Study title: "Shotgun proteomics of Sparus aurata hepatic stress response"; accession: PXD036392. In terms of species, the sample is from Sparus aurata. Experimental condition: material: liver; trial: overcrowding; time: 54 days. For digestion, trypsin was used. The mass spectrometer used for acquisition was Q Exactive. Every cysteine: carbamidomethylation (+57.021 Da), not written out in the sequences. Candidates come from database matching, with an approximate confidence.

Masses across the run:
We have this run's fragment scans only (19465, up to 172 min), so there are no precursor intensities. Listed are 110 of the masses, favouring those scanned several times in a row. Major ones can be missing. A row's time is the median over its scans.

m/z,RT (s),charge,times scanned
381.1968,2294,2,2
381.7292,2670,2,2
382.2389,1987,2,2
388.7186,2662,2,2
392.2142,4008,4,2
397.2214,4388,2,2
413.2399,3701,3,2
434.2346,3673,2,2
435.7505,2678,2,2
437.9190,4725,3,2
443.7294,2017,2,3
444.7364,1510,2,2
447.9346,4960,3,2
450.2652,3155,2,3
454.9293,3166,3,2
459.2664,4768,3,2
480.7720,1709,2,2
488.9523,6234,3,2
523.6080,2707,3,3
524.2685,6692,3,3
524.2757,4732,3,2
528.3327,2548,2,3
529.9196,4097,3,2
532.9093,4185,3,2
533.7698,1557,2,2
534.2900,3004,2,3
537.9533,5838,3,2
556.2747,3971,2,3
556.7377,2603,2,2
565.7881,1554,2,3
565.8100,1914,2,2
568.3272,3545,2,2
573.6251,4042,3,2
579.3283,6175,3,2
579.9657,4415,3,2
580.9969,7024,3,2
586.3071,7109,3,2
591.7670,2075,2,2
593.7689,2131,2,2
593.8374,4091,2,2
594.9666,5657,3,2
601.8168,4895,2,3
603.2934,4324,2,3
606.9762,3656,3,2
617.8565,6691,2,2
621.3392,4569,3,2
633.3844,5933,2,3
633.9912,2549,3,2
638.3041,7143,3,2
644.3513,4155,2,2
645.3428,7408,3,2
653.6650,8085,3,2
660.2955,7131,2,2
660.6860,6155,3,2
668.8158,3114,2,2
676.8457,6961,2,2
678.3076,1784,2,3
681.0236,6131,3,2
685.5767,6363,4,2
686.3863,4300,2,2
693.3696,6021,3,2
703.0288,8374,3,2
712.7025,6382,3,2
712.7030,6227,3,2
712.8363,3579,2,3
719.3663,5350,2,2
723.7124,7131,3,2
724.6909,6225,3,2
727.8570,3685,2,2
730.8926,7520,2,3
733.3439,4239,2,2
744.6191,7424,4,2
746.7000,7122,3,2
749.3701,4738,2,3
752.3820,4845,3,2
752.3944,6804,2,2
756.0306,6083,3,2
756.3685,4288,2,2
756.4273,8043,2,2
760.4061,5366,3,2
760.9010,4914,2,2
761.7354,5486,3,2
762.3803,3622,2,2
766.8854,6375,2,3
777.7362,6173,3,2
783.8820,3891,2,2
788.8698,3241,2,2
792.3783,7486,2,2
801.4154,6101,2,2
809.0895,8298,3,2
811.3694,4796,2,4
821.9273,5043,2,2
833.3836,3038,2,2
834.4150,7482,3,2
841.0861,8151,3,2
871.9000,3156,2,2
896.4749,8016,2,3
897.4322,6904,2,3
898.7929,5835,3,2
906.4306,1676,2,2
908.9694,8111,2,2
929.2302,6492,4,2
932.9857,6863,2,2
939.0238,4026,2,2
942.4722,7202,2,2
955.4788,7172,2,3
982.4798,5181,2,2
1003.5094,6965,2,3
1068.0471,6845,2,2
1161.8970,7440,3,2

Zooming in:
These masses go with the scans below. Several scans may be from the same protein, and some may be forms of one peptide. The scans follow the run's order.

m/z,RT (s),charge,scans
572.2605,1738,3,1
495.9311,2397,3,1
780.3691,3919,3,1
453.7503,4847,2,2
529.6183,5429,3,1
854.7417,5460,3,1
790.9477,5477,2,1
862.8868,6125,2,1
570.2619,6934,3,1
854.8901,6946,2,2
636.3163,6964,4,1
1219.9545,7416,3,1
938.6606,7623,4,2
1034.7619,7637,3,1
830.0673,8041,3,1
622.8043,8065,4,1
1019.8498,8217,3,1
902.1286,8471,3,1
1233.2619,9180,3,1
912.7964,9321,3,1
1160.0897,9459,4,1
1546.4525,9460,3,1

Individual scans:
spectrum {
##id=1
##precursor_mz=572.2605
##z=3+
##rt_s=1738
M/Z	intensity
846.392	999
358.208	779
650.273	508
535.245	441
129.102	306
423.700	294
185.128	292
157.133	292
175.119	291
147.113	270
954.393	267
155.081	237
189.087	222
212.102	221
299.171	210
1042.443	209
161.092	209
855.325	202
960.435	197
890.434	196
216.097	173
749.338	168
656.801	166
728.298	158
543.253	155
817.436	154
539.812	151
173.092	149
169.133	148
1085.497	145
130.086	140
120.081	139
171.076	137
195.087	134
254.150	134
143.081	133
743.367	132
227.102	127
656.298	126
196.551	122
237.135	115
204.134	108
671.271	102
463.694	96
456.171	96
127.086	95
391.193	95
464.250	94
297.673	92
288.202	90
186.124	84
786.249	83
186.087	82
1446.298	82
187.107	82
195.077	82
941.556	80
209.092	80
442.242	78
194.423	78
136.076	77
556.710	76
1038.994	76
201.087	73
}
Fragment annotation: 120.081: imm F | 129.102: y1-H2O | 130.086: y1-NH3 | 147.113: y1 | 161.092: a2 | 171.076: b2-H2O | 189.087: b2 | 297.673: y5 2+ | 358.208: y3 | 456.171: int PEGGD | 543.253: y10 2+ | 656.298: y12 2+ | 656.801: y12 2+ M+1 | 1085.497: y10
Rank 1: TSSQPEGGDFDHVPNK
Match probability: 0.90
Source protein: Metaxin (MTX1, A0A671WW56)
Probable second peptide in the scan: IANPVDGSTDR (2+), giving 175.119: y1 | 185.128: b2 | 299.171: b3 | 391.193: y3 | 535.245: y5 | 650.273: y6 | 749.338: y7 | 846.392: y8 | 960.435: y9

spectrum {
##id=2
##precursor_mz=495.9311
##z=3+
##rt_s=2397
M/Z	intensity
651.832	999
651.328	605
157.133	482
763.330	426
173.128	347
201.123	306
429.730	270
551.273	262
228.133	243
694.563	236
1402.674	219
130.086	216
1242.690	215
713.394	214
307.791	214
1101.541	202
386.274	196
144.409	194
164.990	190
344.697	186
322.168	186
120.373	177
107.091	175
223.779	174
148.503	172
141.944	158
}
Fragment annotation: 157.133: a2 | 429.730: y7 2+ | 551.273: y9 2+ | 651.328: y11 2+ | 1101.541: y9
Rank 1: ALSLNEENLGNRR
Match probability: 0.75
Runners-up: anything else (confidence 0.25)
Source protein: Eukaryotic translation initiation factor 4B (EIF4B, A0A671XHA2), if the peptide is right

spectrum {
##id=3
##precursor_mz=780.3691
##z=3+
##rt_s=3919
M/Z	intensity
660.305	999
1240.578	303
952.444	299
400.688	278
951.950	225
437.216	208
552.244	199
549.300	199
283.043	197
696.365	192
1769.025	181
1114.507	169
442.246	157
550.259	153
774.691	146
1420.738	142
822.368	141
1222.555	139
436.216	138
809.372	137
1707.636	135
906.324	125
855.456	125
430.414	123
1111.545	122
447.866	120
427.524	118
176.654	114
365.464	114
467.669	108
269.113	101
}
Fragment annotation: 436.216: y4 | 437.216: b4 | 549.300: y5 | 550.259: b9 2+ | 552.244: b5 | 696.365: y6 | 774.691: p-NH3 3+ | 822.368: b14 2+ | 951.950: y16 2+ | 952.444: b16 2+ | 1111.545: y10 | 1222.555: y11-H2O | 1240.578: y11
Rank 1: LGEHDIYRN(+0.98)EGTEQFISSSR
Match probability: 0.85
Runners-up: anything else (confidence 0.15)
Source protein: trypsin (LOC115566653, A0A671WLF8)

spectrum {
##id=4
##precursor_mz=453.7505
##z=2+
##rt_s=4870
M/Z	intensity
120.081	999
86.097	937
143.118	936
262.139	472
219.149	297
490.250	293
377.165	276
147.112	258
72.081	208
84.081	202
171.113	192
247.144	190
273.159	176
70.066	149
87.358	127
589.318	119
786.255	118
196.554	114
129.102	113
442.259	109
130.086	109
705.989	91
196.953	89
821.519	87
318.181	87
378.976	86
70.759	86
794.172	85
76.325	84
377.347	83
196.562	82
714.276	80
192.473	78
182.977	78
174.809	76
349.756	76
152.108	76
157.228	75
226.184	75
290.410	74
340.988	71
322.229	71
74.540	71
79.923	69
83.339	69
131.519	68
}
Fragment annotation: 72.081: imm V | 84.081: imm K-NH3 | 86.097: imm L/I | 120.081: imm F | 129.102: y1-H2O | 130.086: y1-NH3 | 143.118: a2 | 147.112: y1 | 171.113: b2 | 219.149: int FV-CO | 247.144: int FV | 262.139: y2 | 318.181: b3 | 377.165: y3 | 490.250: y4 | 589.318: y5
Rank 1: GLFVIDDK
Match probability: 0.99
Source protein: Peroxiredoxin-1 (prdx2, A0A671XQC7)

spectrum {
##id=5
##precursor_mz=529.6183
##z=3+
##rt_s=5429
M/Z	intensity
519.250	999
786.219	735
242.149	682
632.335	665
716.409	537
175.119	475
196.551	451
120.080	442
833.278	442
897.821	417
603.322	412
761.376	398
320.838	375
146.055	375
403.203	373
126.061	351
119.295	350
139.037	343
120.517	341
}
Fragment annotation: 175.119: y1 | 242.149: b2 | 519.250: y4 | 632.335: y5 | 761.376: y6
Rank 1: QIQTLEIELESQR
Match probability: 0.90
Source protein: Keratin 18a, tandem duplicate 1 (LOC115585319, A0A671U6B7) (or a close relative)

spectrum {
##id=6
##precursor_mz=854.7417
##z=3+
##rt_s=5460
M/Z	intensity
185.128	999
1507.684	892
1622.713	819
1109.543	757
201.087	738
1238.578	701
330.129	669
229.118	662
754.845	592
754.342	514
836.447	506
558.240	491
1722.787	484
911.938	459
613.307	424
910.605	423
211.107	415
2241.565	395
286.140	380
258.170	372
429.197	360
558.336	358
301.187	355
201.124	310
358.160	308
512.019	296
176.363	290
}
Fragment annotation: 185.128: b2 | 201.087: int AE | 201.124: int EV-CO | 211.107: int EV-H2O | 229.118: int EV | 301.187: y3 | 330.129: int AEE | 358.160: int EEV | 429.197: int AEEV | 558.336: y5 | 754.342: y14 2+ | 754.845: y14 2+ M+1 | 836.447: y7 | 1109.543: y10 | 1238.578: y11 | 1507.684: y14 | 1622.713: y15
Rank 1: AIAEEVEVVDGPDESGEMFTRPGK
Match probability: 0.90
Source protein: Cytochrome c1, heme protein, mitochondrial (Cyc1, A0A0F6MX22)

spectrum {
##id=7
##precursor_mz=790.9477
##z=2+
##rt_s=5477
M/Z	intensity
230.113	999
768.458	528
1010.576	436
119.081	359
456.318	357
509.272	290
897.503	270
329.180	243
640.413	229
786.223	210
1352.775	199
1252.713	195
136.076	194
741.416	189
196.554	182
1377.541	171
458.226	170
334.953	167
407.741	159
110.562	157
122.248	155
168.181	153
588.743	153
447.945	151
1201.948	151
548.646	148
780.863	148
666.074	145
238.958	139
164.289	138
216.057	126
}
Fragment annotation: 230.113: b2 | 329.180: b3 | 456.318: y4 | 458.226: b4 | 509.272: int PTNPV | 768.458: y7 | 897.503: y8 | 1010.576: y9 | 1252.713: y11
Rank 1: TQVELIEPTNPVLK
Match probability: 0.99
Source protein: Glycogen [starch] synthase (GYS1, A0A671VQQ0)

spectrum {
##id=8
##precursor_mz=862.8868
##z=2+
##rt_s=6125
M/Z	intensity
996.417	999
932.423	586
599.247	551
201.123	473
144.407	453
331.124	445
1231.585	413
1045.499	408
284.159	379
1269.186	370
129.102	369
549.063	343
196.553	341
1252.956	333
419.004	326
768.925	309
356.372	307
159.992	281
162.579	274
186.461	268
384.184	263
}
Fragment annotation: 331.124: b3 | 599.247: b5-NH3 | 932.423: y8-CH4SO | 996.417: y8 | 1231.585: y10-CH4SO
Rank 1: QSDVWIWQM(+15.99)EGSSR
Match probability: 0.60
Runners-up: anything else (confidence 0.40)
Source protein: 3-hydroxyanthranilate 3,4-dioxygenase (HAAO, A0A671V7P0), if the peptide is right

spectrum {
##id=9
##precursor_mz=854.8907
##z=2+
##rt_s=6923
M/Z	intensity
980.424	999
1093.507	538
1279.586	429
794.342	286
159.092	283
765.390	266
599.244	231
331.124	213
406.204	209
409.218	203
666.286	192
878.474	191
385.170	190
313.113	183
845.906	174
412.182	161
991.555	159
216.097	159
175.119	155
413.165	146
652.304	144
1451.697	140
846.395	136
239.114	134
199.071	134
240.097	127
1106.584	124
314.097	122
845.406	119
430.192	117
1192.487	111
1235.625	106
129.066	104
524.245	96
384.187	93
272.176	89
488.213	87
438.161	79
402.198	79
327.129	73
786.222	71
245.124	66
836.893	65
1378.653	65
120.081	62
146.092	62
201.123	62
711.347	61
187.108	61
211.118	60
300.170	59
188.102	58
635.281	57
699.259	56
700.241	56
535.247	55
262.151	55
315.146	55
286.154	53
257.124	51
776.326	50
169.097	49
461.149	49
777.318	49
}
Fragment annotation: 159.092: imm W | 175.119: y1 | 188.102: a2 | 199.071: b2-NH3 | 216.097: b2 | 245.124: y2-NH3 | 262.151: y2 | 272.176: int WI-CO | 286.154: int VW | 300.170: int WI | 313.113: b3-H2O | 314.097: b3-NH3 | 315.146: int WQ | 331.124: b3 | 402.198: a4 | 406.204: y4 | 412.182: b4-H2O | 413.165: b4-NH3 | 430.192: b4 | 488.213: int SDVW | 535.247: y5 | 599.244: b5-NH3 | 666.286: y6 | 711.347: b6-H2O | 777.318: y7-NH3 | 794.342: y7 | 980.424: y8 | 1093.507: y9 | 1279.586: y10 | 1378.653: y11
Rank 1: QSDVWIWQMEGSSR
Match probability: 0.99
Source protein: 3-hydroxyanthranilate 3,4-dioxygenase (HAAO, A0A671V7P0)
Probable second peptide in the scan: QQSEEDLLLQDFSR (2+), giving 257.124: b2 | 409.218: y3 | 524.245: y4 | 652.304: y5 | 765.390: y6 | 878.474: y7 | 991.555: y8 | 1106.584: y9 | 1235.625: y10 | 1451.697: y12

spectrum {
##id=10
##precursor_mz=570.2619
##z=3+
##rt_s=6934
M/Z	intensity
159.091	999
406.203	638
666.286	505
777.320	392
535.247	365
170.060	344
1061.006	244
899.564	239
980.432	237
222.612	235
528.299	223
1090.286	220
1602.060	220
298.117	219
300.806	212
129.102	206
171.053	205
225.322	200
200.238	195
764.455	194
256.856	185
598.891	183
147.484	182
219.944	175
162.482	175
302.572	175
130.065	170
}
Same neutral mass as scan 9, at another charge and at about the same time. Recurring here: that scan's y4, y5, y6 and y8.
Fragment annotation: 159.091: imm W | 406.203: y4 | 535.247: y5 | 666.286: y6 | 777.320: y7-NH3 | 980.432: y8
Rank 1: QSDVWIWQMEGSSR
Match probability: 0.90
Source protein: 3-hydroxyanthranilate 3,4-dioxygenase (HAAO, A0A671V7P0)

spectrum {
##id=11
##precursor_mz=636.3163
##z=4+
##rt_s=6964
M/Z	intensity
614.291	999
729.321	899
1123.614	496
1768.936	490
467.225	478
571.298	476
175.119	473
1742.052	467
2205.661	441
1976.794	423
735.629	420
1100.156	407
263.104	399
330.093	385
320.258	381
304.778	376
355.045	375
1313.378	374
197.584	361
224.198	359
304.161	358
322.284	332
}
Fragment annotation: 175.119: y1 | 304.161: y2 | 467.225: y3 | 571.298: b4 | 614.291: y4 | 729.321: y5
Rank 1: LWDRLPQNVKDDYGLDFYER
Match probability: 0.90
Source protein: Dehydrogenase/reductase (SDR family) member 9 (DHRS9, A0A671TML1)

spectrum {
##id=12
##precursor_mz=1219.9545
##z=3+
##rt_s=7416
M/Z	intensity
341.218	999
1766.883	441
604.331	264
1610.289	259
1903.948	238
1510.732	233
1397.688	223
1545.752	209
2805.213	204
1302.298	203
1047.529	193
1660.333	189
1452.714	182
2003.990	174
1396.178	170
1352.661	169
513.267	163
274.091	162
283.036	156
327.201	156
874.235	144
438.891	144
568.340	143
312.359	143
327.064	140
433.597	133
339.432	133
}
Fragment annotation: 327.201: int QVV | 341.218: b3 | 568.340: b5 | 604.331: y6 | 1047.529: y11 | 1352.661: y27 2+ | 1396.178: y28 2+ | 1452.714: y29 2+ | 1545.752: y31 2+ | 1766.883: y18 | 1903.948: y19
Rank 1: LQVVQADISTVESDAVVHPTSSALYTGGEVGSALEK
Match probability: 0.90
Source protein: MacroH2A.1 histone (MACROH2A1, A0A671Y4B6)

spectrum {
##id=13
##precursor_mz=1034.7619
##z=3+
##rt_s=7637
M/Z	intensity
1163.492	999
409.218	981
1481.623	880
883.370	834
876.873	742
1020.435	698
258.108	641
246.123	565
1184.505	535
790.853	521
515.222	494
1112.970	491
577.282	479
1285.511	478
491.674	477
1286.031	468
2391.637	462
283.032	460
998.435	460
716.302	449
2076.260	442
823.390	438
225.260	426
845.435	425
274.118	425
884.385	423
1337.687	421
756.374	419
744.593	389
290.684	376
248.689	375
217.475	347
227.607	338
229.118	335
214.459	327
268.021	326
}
Fragment annotation: 229.118: int DL | 246.123: int SW-CO | 258.108: b3-H2O | 274.118: int SW | 409.218: y3 | 515.222: b5-H2O | 790.853: y13 2+ | 876.873: y15 2+ | 883.370: y7 | 1020.435: y8 | 1112.970: y19 2+ | 1163.492: y20 2+ | 1285.511: y22 2+ | 1481.623: y12
Rank 1: STSWADETDDLEGDVSTSWHTEEDSFR
Match probability: 0.90
Source protein: Eukaryotic translation initiation factor 4B (EIF4B, A0A671XHA2)

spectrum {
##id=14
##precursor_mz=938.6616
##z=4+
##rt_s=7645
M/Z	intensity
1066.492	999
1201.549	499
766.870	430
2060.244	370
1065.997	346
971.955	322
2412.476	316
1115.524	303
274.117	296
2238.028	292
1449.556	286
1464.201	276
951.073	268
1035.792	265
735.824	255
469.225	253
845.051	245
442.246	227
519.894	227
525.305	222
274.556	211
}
Fragment annotation: 766.870: y13 2+ | 971.955: y16 2+ | 1065.997: y18 2+ | 1115.524: y19 2+ | 1201.549: y21 2+
Rank 1: STSWADETDDLEGDVSTSWHTEEDSFRAPPIDR
Match probability: 0.60
Runners-up: anything else (confidence 0.40)
Source protein: Eukaryotic translation initiation factor 4B (EIF4B, A0A671XHA2), if the peptide is right

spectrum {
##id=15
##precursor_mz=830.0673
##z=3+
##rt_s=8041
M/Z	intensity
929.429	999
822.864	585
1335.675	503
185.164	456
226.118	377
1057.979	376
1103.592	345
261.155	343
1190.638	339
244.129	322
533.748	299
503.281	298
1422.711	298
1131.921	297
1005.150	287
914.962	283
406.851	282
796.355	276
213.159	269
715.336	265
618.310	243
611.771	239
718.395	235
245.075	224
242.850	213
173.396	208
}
Fragment annotation: 244.129: y2-NH3 | 245.075: int DE | 261.155: y2 | 503.281: y4 | 533.748: b9 2+ | 611.771: b11-H2O 2+ | 618.310: y5 | 715.336: b6 | 822.864: b14 2+ | 929.429: b8 | 1057.979: b18 2+ | 1335.675: y11 | 1422.711: y12
Rank 1: TRDVQDDVHSSFEQLLDELNK
Match probability: 0.90
Source protein: Leukocyte elastase inhibitor (LOC115569725, A0A671Z3E8)

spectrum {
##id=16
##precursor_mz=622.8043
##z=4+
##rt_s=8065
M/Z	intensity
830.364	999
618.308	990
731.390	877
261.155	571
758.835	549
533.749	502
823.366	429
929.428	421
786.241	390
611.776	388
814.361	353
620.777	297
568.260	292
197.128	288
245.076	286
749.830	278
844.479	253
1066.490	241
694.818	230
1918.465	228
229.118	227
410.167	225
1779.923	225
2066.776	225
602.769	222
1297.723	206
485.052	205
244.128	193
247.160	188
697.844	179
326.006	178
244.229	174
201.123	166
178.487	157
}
The same neutral mass as scan 15, at another charge and at about the same time. The peaks in common include scan 15's b8, b9 2+, y2 and y5.
Fragment annotation: 201.123: int LD-CO | 229.118: int LD | 244.128: y2-NH3 | 245.076: int DE | 261.155: y2 | 533.749: b9 2+ | 568.260: b10-H2O 2+ | 611.776: b11-H2O 2+ | 618.308: y5 | 620.777: b11 2+ | 731.390: y6 | 749.830: b13-H2O 2+ | 758.835: b13 2+ | 830.364: b7 | 844.479: y7 | 929.428: b8 | 1066.490: b9
Rank 1: TRDVQDDVHSSFEQLLDELNK
Match probability: 0.90
Source protein: Leukocyte elastase inhibitor (LOC115569725, A0A671Z3E8)

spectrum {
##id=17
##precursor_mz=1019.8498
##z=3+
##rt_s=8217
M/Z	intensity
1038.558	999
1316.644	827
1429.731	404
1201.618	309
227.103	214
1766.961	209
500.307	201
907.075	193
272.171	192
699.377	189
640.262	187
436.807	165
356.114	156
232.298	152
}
Fragment annotation: 227.103: int PE | 272.171: y2 | 699.377: y7 | 1038.558: y10 | 1201.618: y11 | 1316.644: y12 | 1429.731: y13
Rank 1: QRDPETGQQSLLFQIDYPEIAEGIGPR
Match probability: 0.60
Runners-up: anything else (confidence 0.40)
Source protein: Splicing factor 3A subunit 2 (SF3A2, A0A671WWI1), if the peptide is right

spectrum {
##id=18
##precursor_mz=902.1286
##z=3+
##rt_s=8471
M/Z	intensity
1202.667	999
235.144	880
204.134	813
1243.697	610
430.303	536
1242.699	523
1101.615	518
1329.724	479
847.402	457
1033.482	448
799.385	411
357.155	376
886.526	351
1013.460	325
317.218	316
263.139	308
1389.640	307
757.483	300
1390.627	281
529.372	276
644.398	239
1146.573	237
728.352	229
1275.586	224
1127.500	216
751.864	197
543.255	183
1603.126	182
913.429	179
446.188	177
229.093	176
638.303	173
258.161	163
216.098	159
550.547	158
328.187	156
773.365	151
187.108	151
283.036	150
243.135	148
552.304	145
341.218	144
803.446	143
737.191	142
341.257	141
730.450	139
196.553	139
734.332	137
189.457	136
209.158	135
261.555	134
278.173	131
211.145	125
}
Fragment annotation: 187.108: y2-NH3 | 204.134: y2 | 216.098: int SQ | 229.093: int NN | 235.144: a2 | 243.135: int EI | 263.139: b2 | 317.218: y3 | 328.187: int IDV | 430.303: y4 | 446.188: int TSQE | 529.372: y5 | 638.303: b12 2+ | 644.398: y6 | 728.352: b6 | 751.864: b14 2+ | 757.483: y7 | 799.385: b7 | 886.526: y8 | 913.429: b9 | 1101.615: y10 | 1202.667: y11 | 1275.586: b12 | 1389.640: b13
Rank 1: YVWAAHAGGTFNNITSQEIDVLIGK
Match probability: 0.99
Source protein: Profilin (PFN2, A0A671ULP2)

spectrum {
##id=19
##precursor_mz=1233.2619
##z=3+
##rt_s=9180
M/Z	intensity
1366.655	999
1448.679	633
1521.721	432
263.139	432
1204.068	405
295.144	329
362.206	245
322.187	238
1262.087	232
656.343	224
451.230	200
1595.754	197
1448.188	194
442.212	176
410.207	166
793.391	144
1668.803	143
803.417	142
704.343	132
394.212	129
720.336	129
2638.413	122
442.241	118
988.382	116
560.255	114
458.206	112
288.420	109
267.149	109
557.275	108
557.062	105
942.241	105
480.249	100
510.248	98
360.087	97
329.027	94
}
Fragment annotation: 263.139: b2 | 267.149: int FF-CO | 295.144: int FF | 322.187: y2 | 362.206: b3 | 394.212: int VFF | 442.212: int FFF | 451.230: y3 | 458.206: int FFY | 656.343: b5 | 793.391: y6 | 803.417: b6 | 1204.068: y20 2+ | 1366.655: y23 2+ | 1448.188: y24 2+ | 1448.679: y24 2+ M+1 | 1521.721: y25 2+ | 1668.803: y27 2+
Rank 1: YVVFFFYPLDFTFVCPTEIVAFSDRADEFR
Match probability: 0.90
Source protein: Peroxiredoxin-1 (prdx2, A0A671XQC7)

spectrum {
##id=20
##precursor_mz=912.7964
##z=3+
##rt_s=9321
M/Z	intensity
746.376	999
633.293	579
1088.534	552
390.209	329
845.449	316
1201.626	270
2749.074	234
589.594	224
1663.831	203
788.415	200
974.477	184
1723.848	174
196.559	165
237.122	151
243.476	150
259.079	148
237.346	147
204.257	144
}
Fragment annotation: 390.209: y3 | 633.293: y5 | 746.376: y6 | 845.449: y7 | 974.477: b9 | 1088.534: y9 | 1201.626: y10 | 1663.831: y14
Rank 1: DAPITYEALVGLEYLDQVLNESQR
Match probability: 0.90
Source protein: a variant or close relative of Cytochrome P450, family 3, subfamily c, polypeptide 3 (LOC115596228, A0A671WKU0)

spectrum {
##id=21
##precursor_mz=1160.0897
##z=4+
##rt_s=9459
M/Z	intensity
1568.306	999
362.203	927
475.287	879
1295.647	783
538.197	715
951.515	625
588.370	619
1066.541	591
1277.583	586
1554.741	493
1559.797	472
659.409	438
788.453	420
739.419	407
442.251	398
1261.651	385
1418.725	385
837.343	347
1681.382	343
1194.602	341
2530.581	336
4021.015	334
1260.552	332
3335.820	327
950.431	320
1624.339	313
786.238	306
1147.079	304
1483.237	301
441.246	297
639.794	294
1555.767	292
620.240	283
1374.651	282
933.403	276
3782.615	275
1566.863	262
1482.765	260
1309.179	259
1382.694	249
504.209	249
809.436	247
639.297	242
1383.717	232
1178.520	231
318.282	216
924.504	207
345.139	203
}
Fragment annotation: 345.139: int TQD | 362.203: y3 | 441.246: int LNNV | 475.287: y4 | 538.197: b4 | 588.370: y5 | 620.240: b5-NH3 | 659.409: y6 | 788.453: y7 | 837.343: b7 | 933.403: b8-NH3 | 950.431: b8 | 951.515: y8 | 1066.541: y9 | 1147.079: y19 2+ | 1178.520: b10 | 1194.602: y10 | 1260.552: b11-NH3 | 1261.651: y21 2+ | 1277.583: b11 | 1295.647: y11 | 1309.179: y22-H2O 2+ | 1382.694: y23 2+ | 1554.741: y13 | 1624.339: y28 2+
Rank 1: YNMEVEALNNVLLGLEAELTQLRNNIQMQTQDYEALLNTK
Match probability: 0.99
Source protein: Keratin 18a, tandem duplicate 1 (LOC115585319, A0A671U6B7) (or a close relative)

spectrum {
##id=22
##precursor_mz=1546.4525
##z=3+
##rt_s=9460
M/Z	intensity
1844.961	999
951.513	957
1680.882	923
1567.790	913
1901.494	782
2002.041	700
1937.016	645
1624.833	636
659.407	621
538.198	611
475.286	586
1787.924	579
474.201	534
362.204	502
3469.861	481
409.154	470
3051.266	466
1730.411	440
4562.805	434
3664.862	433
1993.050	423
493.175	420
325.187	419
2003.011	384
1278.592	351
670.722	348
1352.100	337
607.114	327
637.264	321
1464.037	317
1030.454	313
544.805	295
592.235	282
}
Same neutral mass as scan 21, in a different charge state and at about the same time. The peaks in common include scan 21's b4, y3, y4, y6 and y8.
Fragment annotation: 362.204: y3 | 409.154: b3 | 474.201: int NMEV | 475.286: y4 | 538.198: b4 | 637.264: b5 | 659.407: y6 | 951.513: y8 | 1567.790: y27 2+ | 1680.882: y29 2+ | 1730.411: y30 2+
Rank 1: YNMEVEALNNVLLGLEAELTQLRNNIQMQTQDYEALLNTK
Match probability: 0.90
Source protein: Keratin 18a, tandem duplicate 1 (LOC115585319, A0A671U6B7) (or a close relative)

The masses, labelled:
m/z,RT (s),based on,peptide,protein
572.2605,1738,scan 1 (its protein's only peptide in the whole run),TSSQPEGGDFDHVPNK,MTX1 (rests on one peptide)
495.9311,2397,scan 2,ALSLNEENLGNRR (uncertain),"EIF4B, if the peptide is right"
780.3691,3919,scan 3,LGEHDIYRN(+0.98)EGTEQFISSSR,trypsin (A0A671WLF8)
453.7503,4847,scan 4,GLFVIDDK,prdx2
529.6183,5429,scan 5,QIQTLEIELESQR,"Keratin 18a, tandem duplicate 1 (A0A671U6B7) (or a close relative)"
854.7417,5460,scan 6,AIAEEVEVVDGPDESGEMFTRPGK,Cyc1
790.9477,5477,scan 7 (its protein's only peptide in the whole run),TQVELIEPTNPVLK,GYS1 (rests on one peptide)
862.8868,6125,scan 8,QSDVWIWQM(+15.99)EGSSR (uncertain),"HAAO, if the peptide is right"
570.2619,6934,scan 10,QSDVWIWQMEGSSR,HAAO
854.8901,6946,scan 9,QSDVWIWQMEGSSR,HAAO
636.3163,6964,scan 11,LWDRLPQNVKDDYGLDFYER,DHRS9
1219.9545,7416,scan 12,LQVVQADISTVESDAVVHPTSSALYTGGEVGSALEK,MACROH2A1
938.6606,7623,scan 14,STSWADETDDLEGDVSTSWHTEEDSFRAPPIDR (uncertain),"EIF4B, if the peptide is right"
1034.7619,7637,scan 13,STSWADETDDLEGDVSTSWHTEEDSFR,EIF4B
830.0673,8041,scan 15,TRDVQDDVHSSFEQLLDELNK,Leukocyte elastase inhibitor (A0A671Z3E8)
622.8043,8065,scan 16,TRDVQDDVHSSFEQLLDELNK,Leukocyte elastase inhibitor (A0A671Z3E8)
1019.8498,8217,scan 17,QRDPETGQQSLLFQIDYPEIAEGIGPR (uncertain),"SF3A2, if the peptide is right"
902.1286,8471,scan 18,YVWAAHAGGTFNNITSQEIDVLIGK,PFN2
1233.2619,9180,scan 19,YVVFFFYPLDFTFVCPTEIVAFSDRADEFR,prdx2
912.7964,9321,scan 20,DAPITYEALVGLEYLDQVLNESQR,"a variant or close relative of Cytochrome P450, family 3, subfamily c, polypeptide 3 (A0A671WKU0)"
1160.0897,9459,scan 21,YNMEVEALNNVLLGLEAELTQLRNNIQMQTQDYEALLNTK,"Keratin 18a, tandem duplicate 1 (A0A671U6B7) (or a close relative)"
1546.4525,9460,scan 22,YNMEVEALNNVLLGLEAELTQLRNNIQMQTQDYEALLNTK,"Keratin 18a, tandem duplicate 1 (A0A671U6B7) (or a close relative)"

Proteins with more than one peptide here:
- Scans 4 and 19: 2 peptides of Peroxiredoxin-1 (prdx2, A0A671XQC7). These scans cover residues 37-66 and 128-135 of its 197 residues.
- Scans 5, 21 and 22: 2 peptides of Keratin 18a, tandem duplicate 1 (LOC115585319, A0A671U6B7). These scans cover residues 303-315 and 332-371 of its 427 residues.